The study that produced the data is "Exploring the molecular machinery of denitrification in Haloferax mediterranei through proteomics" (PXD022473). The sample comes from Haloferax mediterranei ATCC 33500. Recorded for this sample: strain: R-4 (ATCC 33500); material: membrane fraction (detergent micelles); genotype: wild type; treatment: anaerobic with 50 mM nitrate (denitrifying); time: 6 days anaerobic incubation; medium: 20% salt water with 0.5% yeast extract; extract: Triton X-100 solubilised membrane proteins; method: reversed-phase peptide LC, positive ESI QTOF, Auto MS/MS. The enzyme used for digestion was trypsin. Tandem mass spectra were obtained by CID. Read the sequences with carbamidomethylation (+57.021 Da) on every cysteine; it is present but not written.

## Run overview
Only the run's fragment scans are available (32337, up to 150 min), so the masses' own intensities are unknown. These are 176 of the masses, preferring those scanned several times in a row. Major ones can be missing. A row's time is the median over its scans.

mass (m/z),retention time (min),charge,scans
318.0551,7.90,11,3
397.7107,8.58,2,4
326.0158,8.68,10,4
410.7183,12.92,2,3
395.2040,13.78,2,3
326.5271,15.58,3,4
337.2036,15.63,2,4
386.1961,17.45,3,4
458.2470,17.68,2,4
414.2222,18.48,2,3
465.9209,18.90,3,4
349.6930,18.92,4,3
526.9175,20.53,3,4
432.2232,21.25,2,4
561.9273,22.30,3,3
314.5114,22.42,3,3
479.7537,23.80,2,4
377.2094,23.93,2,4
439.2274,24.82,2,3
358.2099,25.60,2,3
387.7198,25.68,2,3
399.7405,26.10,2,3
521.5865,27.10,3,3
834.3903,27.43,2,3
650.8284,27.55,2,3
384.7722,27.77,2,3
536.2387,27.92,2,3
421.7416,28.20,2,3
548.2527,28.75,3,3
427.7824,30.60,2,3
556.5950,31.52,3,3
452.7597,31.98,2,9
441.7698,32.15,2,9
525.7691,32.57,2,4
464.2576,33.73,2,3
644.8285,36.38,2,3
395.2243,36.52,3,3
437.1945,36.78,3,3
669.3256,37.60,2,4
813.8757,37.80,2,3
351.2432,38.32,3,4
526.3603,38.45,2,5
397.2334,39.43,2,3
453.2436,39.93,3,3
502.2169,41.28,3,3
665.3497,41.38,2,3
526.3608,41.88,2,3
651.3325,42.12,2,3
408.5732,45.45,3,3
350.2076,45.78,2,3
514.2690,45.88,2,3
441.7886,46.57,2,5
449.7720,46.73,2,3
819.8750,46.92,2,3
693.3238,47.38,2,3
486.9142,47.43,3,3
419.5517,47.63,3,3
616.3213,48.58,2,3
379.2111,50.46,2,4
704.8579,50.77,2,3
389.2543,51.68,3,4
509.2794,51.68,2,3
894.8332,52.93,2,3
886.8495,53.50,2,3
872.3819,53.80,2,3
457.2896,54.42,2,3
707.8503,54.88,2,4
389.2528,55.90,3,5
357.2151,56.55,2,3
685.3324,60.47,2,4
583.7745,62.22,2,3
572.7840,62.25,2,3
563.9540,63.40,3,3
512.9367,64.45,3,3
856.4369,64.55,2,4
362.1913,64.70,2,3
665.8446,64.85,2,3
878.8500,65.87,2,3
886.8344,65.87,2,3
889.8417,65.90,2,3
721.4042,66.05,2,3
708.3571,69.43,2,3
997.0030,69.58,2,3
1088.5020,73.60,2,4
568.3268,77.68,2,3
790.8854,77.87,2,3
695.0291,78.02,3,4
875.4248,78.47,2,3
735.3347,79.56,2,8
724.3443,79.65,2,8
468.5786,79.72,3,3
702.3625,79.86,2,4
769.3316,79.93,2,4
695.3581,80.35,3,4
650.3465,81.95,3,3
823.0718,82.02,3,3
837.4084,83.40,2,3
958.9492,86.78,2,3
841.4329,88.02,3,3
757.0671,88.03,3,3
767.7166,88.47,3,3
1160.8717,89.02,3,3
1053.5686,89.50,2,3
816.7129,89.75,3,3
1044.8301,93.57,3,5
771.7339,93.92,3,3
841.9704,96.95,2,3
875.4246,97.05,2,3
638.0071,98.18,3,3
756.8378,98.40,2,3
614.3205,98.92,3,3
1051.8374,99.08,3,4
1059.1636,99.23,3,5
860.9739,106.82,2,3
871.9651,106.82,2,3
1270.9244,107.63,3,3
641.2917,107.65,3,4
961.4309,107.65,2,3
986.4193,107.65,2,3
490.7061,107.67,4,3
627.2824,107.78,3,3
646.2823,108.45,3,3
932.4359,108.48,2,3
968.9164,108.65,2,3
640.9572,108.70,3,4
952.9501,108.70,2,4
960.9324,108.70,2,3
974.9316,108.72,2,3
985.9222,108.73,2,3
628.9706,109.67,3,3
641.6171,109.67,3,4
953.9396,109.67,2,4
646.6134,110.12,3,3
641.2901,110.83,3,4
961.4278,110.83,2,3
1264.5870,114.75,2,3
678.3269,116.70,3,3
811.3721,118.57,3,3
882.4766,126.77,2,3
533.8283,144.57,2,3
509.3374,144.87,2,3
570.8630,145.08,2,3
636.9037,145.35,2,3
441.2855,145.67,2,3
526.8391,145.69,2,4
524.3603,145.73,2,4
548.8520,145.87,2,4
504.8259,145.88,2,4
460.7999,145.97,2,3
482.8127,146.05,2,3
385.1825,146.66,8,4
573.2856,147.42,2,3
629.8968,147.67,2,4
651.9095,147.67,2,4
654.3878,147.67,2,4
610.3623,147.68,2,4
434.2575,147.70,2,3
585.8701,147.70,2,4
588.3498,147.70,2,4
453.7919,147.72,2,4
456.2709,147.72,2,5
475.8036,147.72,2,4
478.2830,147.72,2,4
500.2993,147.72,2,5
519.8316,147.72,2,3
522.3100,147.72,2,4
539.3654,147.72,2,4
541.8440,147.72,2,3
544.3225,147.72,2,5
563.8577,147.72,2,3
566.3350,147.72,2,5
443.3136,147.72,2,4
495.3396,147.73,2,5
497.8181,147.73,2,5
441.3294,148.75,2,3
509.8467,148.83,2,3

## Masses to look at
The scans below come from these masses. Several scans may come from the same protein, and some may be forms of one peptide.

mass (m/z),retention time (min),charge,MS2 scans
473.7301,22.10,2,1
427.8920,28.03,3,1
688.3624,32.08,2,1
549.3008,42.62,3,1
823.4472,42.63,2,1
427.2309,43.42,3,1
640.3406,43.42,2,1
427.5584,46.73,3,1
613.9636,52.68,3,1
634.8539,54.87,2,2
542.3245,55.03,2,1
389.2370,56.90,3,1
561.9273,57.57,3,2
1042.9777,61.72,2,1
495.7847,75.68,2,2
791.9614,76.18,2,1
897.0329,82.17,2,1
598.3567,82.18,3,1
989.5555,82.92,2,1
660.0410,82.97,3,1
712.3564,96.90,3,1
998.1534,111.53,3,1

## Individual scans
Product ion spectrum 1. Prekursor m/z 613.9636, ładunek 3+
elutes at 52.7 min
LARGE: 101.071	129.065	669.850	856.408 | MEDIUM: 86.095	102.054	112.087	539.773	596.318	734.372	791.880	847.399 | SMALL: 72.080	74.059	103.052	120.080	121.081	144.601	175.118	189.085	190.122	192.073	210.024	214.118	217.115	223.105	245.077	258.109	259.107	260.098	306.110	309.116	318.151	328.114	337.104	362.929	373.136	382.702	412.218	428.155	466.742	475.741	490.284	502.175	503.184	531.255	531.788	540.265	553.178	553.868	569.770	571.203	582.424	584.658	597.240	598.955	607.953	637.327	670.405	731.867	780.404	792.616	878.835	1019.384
Peak annotations: 72.08 -> imm. V, 86.10 -> imm. L/I, 101.07 -> a2, 102.05 -> imm. E, 112.09 -> imm. R-NH3, 120.08 -> imm. F, 129.07 -> b2, 175.12 -> y1, 214.12 -> int. VN, 245.08 -> int. ED, 258.11 -> b3, 373.14 -> b4, 466.74 -> y8-H2O²⁺, 475.74 -> y8²⁺, 502.18 -> b5, 531.26 -> y9-NH3²⁺, 539.77 -> y9²⁺, 596.32 -> y10²⁺, 607.95 -> prec-H2O³⁺, 669.85 -> y11²⁺, 734.37 -> y12²⁺, 791.88 -> y13²⁺, 847.40 -> y14-H2O²⁺, 856.41 -> y14²⁺
Proposed peptides:
- GAEDEFLQEGYGVNRR	fairly high

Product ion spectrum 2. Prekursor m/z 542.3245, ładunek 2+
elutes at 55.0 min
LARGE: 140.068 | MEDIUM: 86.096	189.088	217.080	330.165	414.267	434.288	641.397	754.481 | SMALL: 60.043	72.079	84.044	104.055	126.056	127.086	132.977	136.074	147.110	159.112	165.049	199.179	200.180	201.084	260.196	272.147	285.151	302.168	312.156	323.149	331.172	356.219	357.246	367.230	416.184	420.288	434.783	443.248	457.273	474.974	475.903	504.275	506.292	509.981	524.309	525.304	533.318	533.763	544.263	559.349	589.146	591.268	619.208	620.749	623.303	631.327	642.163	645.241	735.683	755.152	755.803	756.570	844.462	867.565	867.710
Peak annotations: 60.04 -> imm. S, 72.08 -> imm. V, 84.04 -> imm. E-H2O, 86.10 -> imm. L/I, 147.11 -> y1, 189.09 -> a2, 217.08 -> b2, 260.20 -> y2, 302.17 -> a3, 312.16 -> b3-H2O, 330.17 -> b3, 356.22 -> int. EIL, 357.25 -> y3, 414.27 -> y4, 434.29 -> y8²⁺, 443.25 -> b4, 524.31 -> b5-H2O, 525.30 -> y5-NH3, 533.32 -> prec-H2O²⁺, 641.40 -> y6, 754.48 -> y7, 867.57 -> y8
Proposed peptides:
- SEILVQGPLK	high

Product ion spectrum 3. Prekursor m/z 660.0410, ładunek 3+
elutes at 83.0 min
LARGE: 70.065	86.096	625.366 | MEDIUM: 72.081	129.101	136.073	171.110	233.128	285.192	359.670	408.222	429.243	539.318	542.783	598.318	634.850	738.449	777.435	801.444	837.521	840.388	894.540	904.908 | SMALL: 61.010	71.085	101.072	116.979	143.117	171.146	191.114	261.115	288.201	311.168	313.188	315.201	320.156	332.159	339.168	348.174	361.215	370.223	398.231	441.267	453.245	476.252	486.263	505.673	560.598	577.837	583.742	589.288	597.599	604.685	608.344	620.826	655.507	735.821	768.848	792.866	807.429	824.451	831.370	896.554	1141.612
Peak annotations: 70.07 -> imm. P, 72.08 -> imm. V, 86.10 -> imm. L/I, 129.10 -> y1-H2O, 136.07 -> imm. Y, 285.19 -> int. LK[+43.0058], 313.19 -> y6²⁺, 315.20 -> y3, 361.22 -> y7-NH3²⁺, 408.22 -> b5-H2O, 429.24 -> y4, 539.32 -> b6, 542.78 -> b10²⁺, 577.84 -> y11²⁺, 608.34 -> y6-NH3, 620.83 -> b12²⁺, 625.37 -> y6, 634.85 -> y12²⁺, 738.45 -> y7, 807.43 -> b8-NH3, 824.45 -> b8, 837.52 -> y8, 894.54 -> y9, 1141.61 -> b11
Proposed peptides:
- GGPTILK[+43.0058]NPYGVIPVNPAK	fairly high

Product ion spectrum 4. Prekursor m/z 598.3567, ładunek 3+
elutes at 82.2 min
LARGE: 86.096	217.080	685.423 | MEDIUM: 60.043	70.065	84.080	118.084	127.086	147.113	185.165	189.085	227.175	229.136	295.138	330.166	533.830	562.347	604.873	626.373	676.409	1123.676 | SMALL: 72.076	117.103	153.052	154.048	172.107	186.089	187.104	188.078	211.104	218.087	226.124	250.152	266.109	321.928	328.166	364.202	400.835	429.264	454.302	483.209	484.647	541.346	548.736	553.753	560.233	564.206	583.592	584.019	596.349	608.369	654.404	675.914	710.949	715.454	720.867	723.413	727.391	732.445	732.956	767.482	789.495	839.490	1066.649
Peak annotations: 60.04 -> a1, 70.07 -> imm. P, 84.08 -> imm. K-NH3, 86.10 -> imm. L/I, 147.11 -> y1, 189.09 -> a2, 217.08 -> b2, 227.18 -> int. IL, 330.17 -> b3, 454.30 -> int. ILVQ, 533.83 -> y10²⁺, 562.35 -> y11²⁺, 626.37 -> y12²⁺, 675.91 -> y13²⁺, 685.42 -> y7, 727.39 -> b7, 732.45 -> y14²⁺, 839.49 -> y8-NH3, 1066.65 -> y10, 1123.68 -> y11
Proposed peptides:
- SEILVQGPLK[+43.0058]GGPTILK	very low

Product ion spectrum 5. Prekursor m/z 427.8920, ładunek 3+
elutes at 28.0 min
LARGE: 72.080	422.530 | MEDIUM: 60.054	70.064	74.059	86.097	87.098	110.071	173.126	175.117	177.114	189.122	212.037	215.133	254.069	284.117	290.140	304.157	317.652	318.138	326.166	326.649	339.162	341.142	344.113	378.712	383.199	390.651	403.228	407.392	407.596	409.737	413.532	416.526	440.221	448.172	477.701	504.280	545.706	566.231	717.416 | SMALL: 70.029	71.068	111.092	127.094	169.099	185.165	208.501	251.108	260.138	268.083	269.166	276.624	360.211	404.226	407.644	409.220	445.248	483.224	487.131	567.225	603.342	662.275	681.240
Peak annotations: 72.08 -> imm. V, 74.06 -> imm. T, 86.10 -> imm. L/I, 110.07 -> imm. H, 175.12 -> y1, 304.16 -> y2, 403.23 -> y3, 440.22 -> b9²⁺, 504.28 -> y4, 566.23 -> b6, 603.34 -> y5, 662.28 -> b7-NH3
Proposed peptides:
- AGHANDIVTVER	high

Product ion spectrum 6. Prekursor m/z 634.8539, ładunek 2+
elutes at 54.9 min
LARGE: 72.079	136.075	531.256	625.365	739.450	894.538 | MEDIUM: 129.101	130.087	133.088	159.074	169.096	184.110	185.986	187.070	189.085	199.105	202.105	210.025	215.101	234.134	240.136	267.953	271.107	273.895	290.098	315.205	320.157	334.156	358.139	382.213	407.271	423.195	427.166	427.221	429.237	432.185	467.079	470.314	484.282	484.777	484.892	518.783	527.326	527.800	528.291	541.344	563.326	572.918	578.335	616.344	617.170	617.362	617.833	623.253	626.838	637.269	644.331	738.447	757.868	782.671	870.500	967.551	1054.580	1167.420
Relative to scan 3, the neutral mass is about 709.41 Da lighter. Recurring here: scan 3's y3, y6, y7 and y9.
Peak annotations: 72.08 -> imm. V, 129.10 -> y1-H2O, 130.09 -> y1-NH3, 136.08 -> imm. Y, 184.11 -> a2, 315.21 -> y3, 320.16 -> int. YGV, 358.14 -> b3-NH3, 432.19 -> b4, 531.26 -> b5, 616.34 -> a6, 625.37 -> y6, 644.33 -> b6, 738.45 -> y7, 894.54 -> y9
Proposed peptides:
- NPYGVIPVNPAK	fairly high
Probable co-eluting peptide: VDSPSELPAVVR/2 at m/z 634.85, with 215.10 -> b2, 541.34 -> y5, 870.50 -> y8, 967.55 -> y9, 1054.58 -> y10

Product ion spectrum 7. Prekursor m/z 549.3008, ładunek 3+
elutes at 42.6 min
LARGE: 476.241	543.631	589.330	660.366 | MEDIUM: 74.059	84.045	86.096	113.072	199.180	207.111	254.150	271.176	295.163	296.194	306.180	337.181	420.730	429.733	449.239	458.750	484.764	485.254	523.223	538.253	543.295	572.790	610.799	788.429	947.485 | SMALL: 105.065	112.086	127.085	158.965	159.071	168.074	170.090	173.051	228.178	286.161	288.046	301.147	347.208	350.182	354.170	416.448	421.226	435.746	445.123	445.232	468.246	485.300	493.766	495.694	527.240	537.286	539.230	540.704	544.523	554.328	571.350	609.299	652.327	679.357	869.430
Peak annotations: 74.06 -> imm. T, 84.05 -> imm. E-H2O, 86.10 -> imm. L/I, 112.09 -> imm. R-NH3, 127.09 -> b2-H2O²⁺, 254.15 -> b2-NH3, 271.18 -> b2, 286.16 -> y5-H2O²⁺, 295.16 -> y5²⁺, 301.15 -> int. TGAA, 347.21 -> y3, 420.73 -> b8-H2O²⁺, 421.23 -> b8-NH3²⁺, 429.73 -> b8²⁺, 445.23 -> y9²⁺, 449.24 -> b9-H2O²⁺, 476.24 -> y4, 484.76 -> b10-H2O²⁺, 485.25 -> b10-NH3²⁺, 485.30 -> b4, 493.77 -> b10²⁺, 543.30 -> prec-H2O³⁺, 543.63 -> prec-NH3³⁺, 554.33 -> b5-H2O, 572.79 -> y12-NH3²⁺, 589.33 -> y5, 660.37 -> y6, 679.36 -> y14-H2O²⁺, 788.43 -> y8
Proposed peptides:
- VK[+43.0058]TISQGTGAAIETAR	medium
- [+43.0058]-VKTISQGTGAAIETAR	very low
Positional isomers that this scan does not fully resolve.

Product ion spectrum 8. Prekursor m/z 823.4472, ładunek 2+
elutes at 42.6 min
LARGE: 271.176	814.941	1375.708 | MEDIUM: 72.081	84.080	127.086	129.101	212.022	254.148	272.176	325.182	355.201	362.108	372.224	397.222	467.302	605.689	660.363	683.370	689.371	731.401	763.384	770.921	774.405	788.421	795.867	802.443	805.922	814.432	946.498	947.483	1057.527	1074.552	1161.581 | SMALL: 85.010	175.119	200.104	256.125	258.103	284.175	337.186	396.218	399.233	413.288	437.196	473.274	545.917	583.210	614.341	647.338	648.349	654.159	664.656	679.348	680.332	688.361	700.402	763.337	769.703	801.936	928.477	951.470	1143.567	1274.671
Peak annotations: 72.08 -> imm. V, 175.12 -> y1, 200.10 -> int. GAA, 254.15 -> b2-NH3, 271.18 -> b2, 355.20 -> b3-NH3, 372.22 -> b3, 467.30 -> b4-H2O, 473.27 -> int. K[+43.0058]TIS, 660.36 -> y6, 679.35 -> y14-H2O²⁺, 683.37 -> b6-NH3, 688.36 -> y14²⁺, 700.40 -> b6, 731.40 -> y7, 788.42 -> y8, 814.43 -> prec-H2O²⁺, 814.94 -> prec-NH3²⁺, 928.48 -> y10-H2O, 946.50 -> y10, 1057.53 -> y11-NH3, 1074.55 -> y11, 1143.57 -> y12-H2O, 1161.58 -> y12, 1274.67 -> y13, 1375.71 -> y14
Proposed peptides:
- VK[+43.0058]TISQGTGAAIETAR	medium
- [+43.0058]-VKTISQGTGAAIETAR	very low
Positional isomers that this scan does not fully resolve.

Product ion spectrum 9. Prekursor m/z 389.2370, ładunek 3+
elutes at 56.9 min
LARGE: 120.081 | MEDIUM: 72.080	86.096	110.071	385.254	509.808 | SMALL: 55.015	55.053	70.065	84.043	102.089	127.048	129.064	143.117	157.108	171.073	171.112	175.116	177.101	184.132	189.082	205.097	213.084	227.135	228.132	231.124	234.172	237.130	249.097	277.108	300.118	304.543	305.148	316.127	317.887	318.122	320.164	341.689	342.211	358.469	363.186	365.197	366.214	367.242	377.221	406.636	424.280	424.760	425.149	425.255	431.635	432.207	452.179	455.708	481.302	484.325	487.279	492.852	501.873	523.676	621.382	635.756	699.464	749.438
Peak annotations: 70.07 -> imm. P, 72.08 -> imm. V, 86.10 -> imm. L/I, 110.07 -> imm. H, 120.08 -> imm. F, 143.12 -> int. GL-CO, 157.11 -> y1-H2O, 171.11 -> int. GL, 175.12 -> y1, 177.10 -> a2, 205.10 -> b2, 228.13 -> int. VQ, 341.69 -> b6²⁺, 367.24 -> y3-H2O, 385.25 -> y3, 424.76 -> y7²⁺, 481.30 -> y8²⁺, 484.33 -> y4, 487.28 -> b9-H2O²⁺, 509.81 -> y9²⁺, 621.38 -> y5, 749.44 -> y6
Proposed peptides:
- FGLVQHVPLR	fairly high

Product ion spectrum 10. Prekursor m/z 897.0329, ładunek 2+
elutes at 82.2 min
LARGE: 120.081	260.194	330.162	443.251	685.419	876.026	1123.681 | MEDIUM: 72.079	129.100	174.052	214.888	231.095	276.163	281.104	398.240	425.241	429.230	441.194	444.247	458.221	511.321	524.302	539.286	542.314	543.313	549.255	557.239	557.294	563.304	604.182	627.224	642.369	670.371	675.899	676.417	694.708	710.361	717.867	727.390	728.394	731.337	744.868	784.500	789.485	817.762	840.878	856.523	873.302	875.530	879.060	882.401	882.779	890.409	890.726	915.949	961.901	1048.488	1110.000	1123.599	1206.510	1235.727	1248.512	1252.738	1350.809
Relative to scan 2, this peptide measures about 709.42 Da heavier. The peaks in common include that scan's b3, b4 and y2. Shifted by that mass: that scan's y1 to 856.52 (y8 here), y4 to 1123.68 (y11 here), y6 to 1350.81 (y13 here).
Peak annotations: 72.08 -> imm. V, 129.10 -> y1-H2O, 260.19 -> y2, 330.16 -> b3, 425.24 -> b4-H2O, 443.25 -> b4, 524.30 -> b5-H2O, 542.31 -> b5, 670.37 -> b6, 675.90 -> y13²⁺, 685.42 -> y7, 710.36 -> b7-NH3, 727.39 -> b7, 856.52 -> y8, 1123.68 -> y11, 1350.81 -> y13
Proposed peptides:
- SEILVQGPLK[+43.0058]GGPTILK	fairly high

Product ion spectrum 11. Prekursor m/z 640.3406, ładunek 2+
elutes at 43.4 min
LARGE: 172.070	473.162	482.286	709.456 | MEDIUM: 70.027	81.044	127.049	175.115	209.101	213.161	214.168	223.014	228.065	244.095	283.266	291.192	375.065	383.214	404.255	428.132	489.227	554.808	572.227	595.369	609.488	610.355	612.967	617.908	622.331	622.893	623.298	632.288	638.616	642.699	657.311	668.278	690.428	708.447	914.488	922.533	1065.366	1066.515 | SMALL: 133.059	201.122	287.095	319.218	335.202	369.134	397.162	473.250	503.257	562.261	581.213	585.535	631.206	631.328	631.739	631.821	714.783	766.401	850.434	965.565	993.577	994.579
Peak annotations: 172.07 -> b2, 175.12 -> y1, 287.10 -> b3, 383.21 -> y3, 404.26 -> y7²⁺, 473.16 -> b5, 482.29 -> y4, 554.81 -> y10²⁺, 572.23 -> b6, 595.37 -> y5, 631.33 -> prec-H2O²⁺, 631.82 -> prec-NH3²⁺, 668.28 -> b7-NH3, 708.45 -> y6, 922.53 -> y8, 993.58 -> y9, 994.58 -> y9+i
Proposed peptides:
- NGDADVILVHAR	high

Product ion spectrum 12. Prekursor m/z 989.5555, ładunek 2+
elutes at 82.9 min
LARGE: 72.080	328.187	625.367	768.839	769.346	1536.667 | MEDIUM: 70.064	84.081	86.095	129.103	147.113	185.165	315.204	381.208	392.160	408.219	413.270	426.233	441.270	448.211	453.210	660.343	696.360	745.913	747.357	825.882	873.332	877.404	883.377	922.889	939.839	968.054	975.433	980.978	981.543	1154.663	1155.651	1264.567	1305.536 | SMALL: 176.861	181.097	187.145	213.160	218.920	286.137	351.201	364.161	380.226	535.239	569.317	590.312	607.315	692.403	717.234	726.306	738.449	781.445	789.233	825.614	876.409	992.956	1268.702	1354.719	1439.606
Peak annotations: 70.06 -> imm. P, 72.08 -> imm. V, 84.08 -> imm. K-NH3, 86.10 -> imm. L/I, 129.10 -> y1-H2O, 147.11 -> y1, 315.20 -> y3, 408.22 -> b5-H2O, 426.23 -> b5, 569.32 -> y11-NH3²⁺, 625.37 -> y6, 692.40 -> b7-H2O, 738.45 -> y7, 1154.66 -> y11, 1268.70 -> y12
Proposed peptides:
- GGPTILK[+43.0058]NPYGVIPVNPAK	low

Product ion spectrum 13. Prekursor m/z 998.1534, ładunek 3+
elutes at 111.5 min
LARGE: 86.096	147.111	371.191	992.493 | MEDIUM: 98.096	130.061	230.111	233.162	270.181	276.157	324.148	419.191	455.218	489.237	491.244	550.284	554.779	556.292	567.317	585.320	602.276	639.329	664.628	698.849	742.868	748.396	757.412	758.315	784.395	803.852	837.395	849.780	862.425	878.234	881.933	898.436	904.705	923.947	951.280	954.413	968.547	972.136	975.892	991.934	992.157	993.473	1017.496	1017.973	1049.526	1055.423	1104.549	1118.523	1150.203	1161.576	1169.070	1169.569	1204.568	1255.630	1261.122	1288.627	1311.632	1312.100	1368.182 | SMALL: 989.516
Peak annotations: 86.10 -> imm. L/I, 147.11 -> y1, 230.11 -> a2, 276.16 -> y2, 371.19 -> b3, 455.22 -> b4-NH3, 567.32 -> b5-H2O, 585.32 -> b5, 602.28 -> int. PVFEE, 639.33 -> b6-NH3, 748.40 -> y6, 757.41 -> b7, 862.43 -> y7, 992.16 -> prec-H2O³⁺, 992.49 -> prec-NH3³⁺, 1017.50 -> y18²⁺, 1118.52 -> y20²⁺, 1161.58 -> y10, 1169.07 -> y21²⁺, 1169.57 -> y21²⁺+i, 1204.57 -> y22²⁺, 1261.12 -> y23²⁺, 1311.63 -> y24²⁺, 1368.18 -> y25²⁺
Proposed peptides:
- QELTLATTTSTYDTGLLDALNPVFEEK with a sodium ion in place of a proton (+21.982 Da); the site is not settled	low

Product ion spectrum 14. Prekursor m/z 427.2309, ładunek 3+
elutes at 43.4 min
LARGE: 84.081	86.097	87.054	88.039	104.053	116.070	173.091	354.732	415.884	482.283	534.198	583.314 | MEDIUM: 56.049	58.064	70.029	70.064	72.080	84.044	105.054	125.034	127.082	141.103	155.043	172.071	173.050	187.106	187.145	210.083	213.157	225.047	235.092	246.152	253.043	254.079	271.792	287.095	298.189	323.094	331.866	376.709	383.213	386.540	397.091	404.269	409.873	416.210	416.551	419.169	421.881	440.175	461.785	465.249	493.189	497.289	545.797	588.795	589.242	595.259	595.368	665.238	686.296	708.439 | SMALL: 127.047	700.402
The same neutral mass as scan 11, at another charge and at about the same time. Recurring here: scan 11's b2, b3, y3, y4, y5 and y6.
Peak annotations: 72.08 -> imm. V, 86.10 -> imm. L/I, 87.05 -> a1, 88.04 -> imm. D, 155.04 -> b2-NH3, 172.07 -> b2, 246.15 -> y2, 287.10 -> b3, 298.19 -> y5²⁺, 331.87 -> y9³⁺, 354.73 -> y6²⁺, 383.21 -> y3, 404.27 -> y7²⁺, 461.79 -> y8²⁺, 465.25 -> y4-NH3, 482.28 -> y4, 497.29 -> y9²⁺, 545.80 -> y10-H2O²⁺, 583.31 -> y11²⁺, 595.37 -> y5, 708.44 -> y6
Proposed peptides:
- NGDADVILVHAR	high

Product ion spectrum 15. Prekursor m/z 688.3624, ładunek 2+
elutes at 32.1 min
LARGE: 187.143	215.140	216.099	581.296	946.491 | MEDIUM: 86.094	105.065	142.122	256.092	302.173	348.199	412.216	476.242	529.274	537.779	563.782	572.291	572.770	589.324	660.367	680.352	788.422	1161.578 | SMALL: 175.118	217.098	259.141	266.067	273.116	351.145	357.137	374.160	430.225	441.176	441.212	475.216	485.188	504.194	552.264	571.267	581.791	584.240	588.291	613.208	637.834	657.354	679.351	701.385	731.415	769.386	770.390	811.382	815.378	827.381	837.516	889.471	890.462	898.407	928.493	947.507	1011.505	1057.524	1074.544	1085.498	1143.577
Peak annotations: 86.09 -> imm. L/I, 175.12 -> y1, 187.14 -> a2, 215.14 -> b2, 273.12 -> int. SQG, 302.17 -> b3, 412.22 -> b4-H2O, 430.23 -> b4, 476.24 -> y4, 529.27 -> y11-NH3²⁺, 537.78 -> y11²⁺, 571.27 -> b6-NH3, 572.29 -> y12-H2O²⁺, 581.30 -> y12²⁺, 588.29 -> b6, 589.32 -> y5, 637.83 -> y13²⁺, 660.37 -> y6, 679.35 -> prec-H2O²⁺, 731.42 -> y7, 769.39 -> b9-H2O, 788.42 -> y8, 889.47 -> y9, 928.49 -> y10-H2O, 946.49 -> y10, 1011.51 -> b11-H2O, 1057.52 -> y11-NH3, 1074.54 -> y11, 1143.58 -> y12-H2O, 1161.58 -> y12
Proposed peptides:
- TISQGTGAAIETAR	high

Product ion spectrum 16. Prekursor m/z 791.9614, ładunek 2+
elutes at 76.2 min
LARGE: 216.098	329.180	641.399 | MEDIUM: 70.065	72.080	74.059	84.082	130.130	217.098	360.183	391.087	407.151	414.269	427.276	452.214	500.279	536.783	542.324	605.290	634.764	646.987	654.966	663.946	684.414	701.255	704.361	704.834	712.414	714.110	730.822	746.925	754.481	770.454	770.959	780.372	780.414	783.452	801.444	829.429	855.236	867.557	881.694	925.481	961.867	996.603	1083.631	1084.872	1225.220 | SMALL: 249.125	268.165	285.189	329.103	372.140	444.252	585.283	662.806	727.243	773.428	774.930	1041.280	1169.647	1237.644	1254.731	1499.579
Compared with scan 2, this peptide measures about 499.27 Da heavier. Shared peaks include that scan's y4, y6, y7 and y8. Moved by the same mass: scan 2's b3 to 829.43 (b7 here).
Peak annotations: 70.07 -> imm. P, 72.08 -> imm. V, 74.06 -> a1, 216.10 -> b2, 268.17 -> int. GPL, 285.19 -> int. IK[+43.0058], 329.18 -> b3, 414.27 -> y4, 500.28 -> b4, 542.32 -> y5, 641.40 -> y6, 684.41 -> y12²⁺, 754.48 -> y7, 783.45 -> prec-NH3²⁺, 801.44 -> a7, 829.43 -> b7, 867.56 -> y8, 925.48 -> b8-NH3, 996.60 -> y9, 1083.63 -> y10, 1169.65 -> b10, 1254.73 -> y11
Proposed peptides:
- TNIK[+43.0058]SEILVQGPLK	fairly high

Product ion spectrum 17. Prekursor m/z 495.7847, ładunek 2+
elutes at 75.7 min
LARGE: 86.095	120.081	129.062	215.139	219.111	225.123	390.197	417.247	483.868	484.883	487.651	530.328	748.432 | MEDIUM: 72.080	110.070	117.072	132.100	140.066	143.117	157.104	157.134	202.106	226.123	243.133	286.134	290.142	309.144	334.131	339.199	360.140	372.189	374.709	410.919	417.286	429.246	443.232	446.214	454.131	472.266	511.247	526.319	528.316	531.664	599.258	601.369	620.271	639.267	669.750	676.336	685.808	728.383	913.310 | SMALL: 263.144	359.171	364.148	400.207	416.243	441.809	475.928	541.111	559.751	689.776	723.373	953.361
Peak annotations: 86.10 -> imm. L/I, 120.08 -> imm. F, 215.14 -> a2, 225.12 -> b2-H2O, 243.13 -> b2, 372.19 -> b3-H2O, 390.20 -> b3, 417.25 -> y3, 443.23 -> b4-H2O, 530.33 -> y4, 601.37 -> y5, 748.43 -> y6
Proposed peptides:
- EIFAILER	high

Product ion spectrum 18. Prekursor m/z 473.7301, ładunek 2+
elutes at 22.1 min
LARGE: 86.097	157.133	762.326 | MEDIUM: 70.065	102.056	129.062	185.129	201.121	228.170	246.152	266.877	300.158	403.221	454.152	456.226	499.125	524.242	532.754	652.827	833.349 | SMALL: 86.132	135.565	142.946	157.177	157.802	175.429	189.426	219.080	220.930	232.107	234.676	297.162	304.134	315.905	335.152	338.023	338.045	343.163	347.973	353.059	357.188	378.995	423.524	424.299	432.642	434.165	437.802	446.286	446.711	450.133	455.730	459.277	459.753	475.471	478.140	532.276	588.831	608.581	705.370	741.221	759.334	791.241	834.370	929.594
Peak annotations: 86.10 -> imm. L/I, 102.06 -> imm. E, 157.13 -> a2, 185.13 -> b2, 300.16 -> b3, 532.28 -> y4, 762.33 -> y6, 833.35 -> y7
Proposed peptides:
- LADDEIDR	fairly high

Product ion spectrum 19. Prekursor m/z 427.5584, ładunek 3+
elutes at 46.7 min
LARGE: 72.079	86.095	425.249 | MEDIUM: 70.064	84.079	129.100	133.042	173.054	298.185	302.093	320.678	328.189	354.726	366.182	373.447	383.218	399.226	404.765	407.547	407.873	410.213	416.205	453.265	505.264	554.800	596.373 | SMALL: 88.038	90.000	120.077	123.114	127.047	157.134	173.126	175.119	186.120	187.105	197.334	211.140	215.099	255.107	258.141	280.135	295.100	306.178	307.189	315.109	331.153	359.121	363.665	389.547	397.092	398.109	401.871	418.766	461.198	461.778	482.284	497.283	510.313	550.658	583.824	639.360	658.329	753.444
Compared with scan 14, the neutral mass is about 0.98 Da heavier. Shared peaks include that scan's y3, y4, y5²⁺, y6²⁺ and y8²⁺. Moved by the same mass: that scan's b2 to 173.05.
Peak annotations: 72.08 -> imm. V, 86.10 -> imm. L/I, 88.04 -> a1, 173.05 -> b2, 175.12 -> y1, 298.19 -> y5²⁺, 328.19 -> int. DVI, 354.73 -> y6²⁺, 359.12 -> b4, 366.18 -> y3-NH3, 383.22 -> y3, 399.23 -> int. ADVI, 453.27 -> y8-NH3²⁺, 461.78 -> y8²⁺, 482.28 -> y4, 554.80 -> y10²⁺
Proposed peptides:
- N[+0.9840]GDADVILVHAR	high

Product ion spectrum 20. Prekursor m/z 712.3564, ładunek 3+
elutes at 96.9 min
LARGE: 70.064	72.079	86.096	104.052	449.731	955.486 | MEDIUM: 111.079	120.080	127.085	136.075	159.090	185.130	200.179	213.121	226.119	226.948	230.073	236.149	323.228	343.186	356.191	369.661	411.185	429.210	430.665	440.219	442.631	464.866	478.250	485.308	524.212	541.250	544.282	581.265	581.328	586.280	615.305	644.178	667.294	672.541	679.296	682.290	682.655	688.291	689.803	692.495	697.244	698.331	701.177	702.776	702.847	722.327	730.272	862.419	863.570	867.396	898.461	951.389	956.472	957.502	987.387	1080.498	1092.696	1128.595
Peak annotations: 70.06 -> imm. P, 72.08 -> imm. V, 86.10 -> imm. L/I, 104.05 -> imm. M, 120.08 -> imm. F, 226.12 -> int. PAG, 449.73 -> y9²⁺, 478.25 -> y10²⁺, 485.31 -> y5, 524.21 -> int. FNDF, 898.46 -> y9, 951.39 -> b8-NH3, 955.49 -> y10
Proposed peptides:
- DVMFNDFVIVGPSNDPAGIK	low

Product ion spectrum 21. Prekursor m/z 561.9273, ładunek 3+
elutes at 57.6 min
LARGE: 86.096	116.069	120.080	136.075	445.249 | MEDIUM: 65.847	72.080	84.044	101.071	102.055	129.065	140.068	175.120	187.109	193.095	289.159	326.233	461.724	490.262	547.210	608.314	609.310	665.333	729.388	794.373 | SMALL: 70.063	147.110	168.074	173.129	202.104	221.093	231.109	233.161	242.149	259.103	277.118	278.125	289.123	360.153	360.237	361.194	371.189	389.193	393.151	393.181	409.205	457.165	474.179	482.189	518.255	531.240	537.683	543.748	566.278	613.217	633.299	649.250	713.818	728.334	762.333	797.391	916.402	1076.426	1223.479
Against scan 1, this peptide measures about 156.11 Da lighter. The peaks in common include that scan's b2 and y1. Shifted by that mass, divided by the ion's charge: scan 1's y9²⁺ to 461.72 (y8²⁺ here), y10²⁺ to 518.26 (y9²⁺ here).
Peak annotations: 72.08 -> imm. V, 84.04 -> imm. E-H2O, 86.10 -> imm. L/I, 101.07 -> a2, 102.06 -> imm. E, 120.08 -> imm. F, 129.07 -> b2, 136.08 -> imm. Y, 175.12 -> y1, 193.10 -> int. GY-CO, 221.09 -> int. GY, 242.15 -> int. LQ, 277.12 -> int. EF, 289.16 -> y2, 371.19 -> int. LQE, 445.25 -> y4, 461.72 -> y8²⁺, 518.26 -> y9²⁺, 608.31 -> y5, 649.25 -> b6, 665.33 -> y6, 762.33 -> b7, 794.37 -> y7
Proposed peptides:
- GAEDEFLQEGYGVNR	high

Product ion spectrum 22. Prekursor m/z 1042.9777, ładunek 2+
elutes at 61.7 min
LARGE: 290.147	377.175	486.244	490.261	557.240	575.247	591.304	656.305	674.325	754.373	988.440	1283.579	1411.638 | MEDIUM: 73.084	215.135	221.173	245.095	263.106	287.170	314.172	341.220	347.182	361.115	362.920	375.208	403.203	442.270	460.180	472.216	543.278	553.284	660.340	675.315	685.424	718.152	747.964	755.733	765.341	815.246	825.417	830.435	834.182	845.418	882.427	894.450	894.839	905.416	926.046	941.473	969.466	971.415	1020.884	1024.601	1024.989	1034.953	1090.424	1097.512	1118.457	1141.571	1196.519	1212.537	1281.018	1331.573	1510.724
Peak annotations: 290.15 -> y2, 341.22 -> int. LVQ, 361.12 -> b4, 377.18 -> y3, 490.26 -> y4, 557.24 -> b6-H2O, 575.25 -> b6, 591.30 -> y5, 656.31 -> b7-H2O, 674.33 -> b7, 754.37 -> y6, 825.42 -> y7, 882.43 -> y8, 969.47 -> y9, 971.42 -> b10-NH3, 988.44 -> b10, 1097.51 -> y10, 1212.54 -> y11, 1283.58 -> y12, 1331.57 -> b14, 1411.64 -> y13, 1510.72 -> y14
Proposed peptides:
- GMGDTLVQADQSGAYTLSDR	high

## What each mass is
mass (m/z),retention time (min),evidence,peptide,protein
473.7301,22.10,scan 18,LADDEIDR,DUF2110 family protein (I3R3U1)
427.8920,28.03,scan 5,AGHANDIVTVER,DUF2110 family protein (I3R3U1)
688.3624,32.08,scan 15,TISQGTGAAIETAR,Molybdate transport protein (I3R615)
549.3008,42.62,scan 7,VK[+43.0058]TISQGTGAAIETAR (site uncertain),Molybdate transport protein (I3R615)
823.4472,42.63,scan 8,VK[+43.0058]TISQGTGAAIETAR (site uncertain),Molybdate transport protein (I3R615)
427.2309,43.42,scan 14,NGDADVILVHAR,Molybdate transport protein (I3R615)
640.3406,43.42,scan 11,NGDADVILVHAR,Molybdate transport protein (I3R615)
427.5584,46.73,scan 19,N[+0.9840]GDADVILVHAR,Molybdate transport protein (I3R615)
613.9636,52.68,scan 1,GAEDEFLQEGYGVNRR,Molybdate transport protein (I3R615)
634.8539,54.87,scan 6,NPYGVIPVNPAK,Molybdate transport protein (I3R615)
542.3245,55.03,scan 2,SEILVQGPLK,Molybdate transport protein (I3R615)
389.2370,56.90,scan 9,FGLVQHVPLR,DUF2110 family protein (I3R3U1)
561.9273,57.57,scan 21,GAEDEFLQEGYGVNR,Molybdate transport protein (I3R615)
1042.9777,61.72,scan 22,GMGDTLVQADQSGAYTLSDR,Molybdate transport protein (I3R615)
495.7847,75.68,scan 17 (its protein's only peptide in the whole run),EIFAILER,DUF7319 domain-containing protein (I3R2S7) (rests on one peptide)
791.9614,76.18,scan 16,TNIK[+43.0058]SEILVQGPLK,Molybdate transport protein (I3R615)
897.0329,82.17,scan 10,SEILVQGPLK[+43.0058]GGPTILK,Molybdate transport protein (I3R615)
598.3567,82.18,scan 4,SEILVQGPLK[+43.0058]GGPTILK (only a guess),"Molybdate transport protein (I3R615), if the peptide is right"
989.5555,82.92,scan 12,GGPTILK[+43.0058]NPYGVIPVNPAK (only a guess),"Molybdate transport protein (I3R615), if the peptide is right"
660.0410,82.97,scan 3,GGPTILK[+43.0058]NPYGVIPVNPAK,Molybdate transport protein (I3R615)
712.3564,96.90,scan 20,DVMFNDFVIVGPSNDPAGIK (uncertain),"Molybdate transport protein (I3R615), if the peptide is right"
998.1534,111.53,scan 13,"QELTLATTTSTYDTGLLDALNPVFEEK plus a sodium ion in place of a proton (+21.982 Da), site not determined (only a guess)","Molybdate transport protein (I3R615), if the peptide is right"

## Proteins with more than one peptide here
- Scans 1, 2, 3, 6, 7, 8, 10, 11, 14, 15, 16, 19, 21 and 22: 11 peptides of Molybdate transport protein (HFX_1982, I3R615). These scans cover residues 86-129, 203-222 and 230-262 of its 351 residues. Scans 4, 12, 13 and 20 may belong here too.
- Scans 5, 9 and 18: 3 peptides of DUF2110 family protein (HFX_1188, I3R3U1). These scans cover residues 121-130, 142-149 and 177-188 of its 225 residues.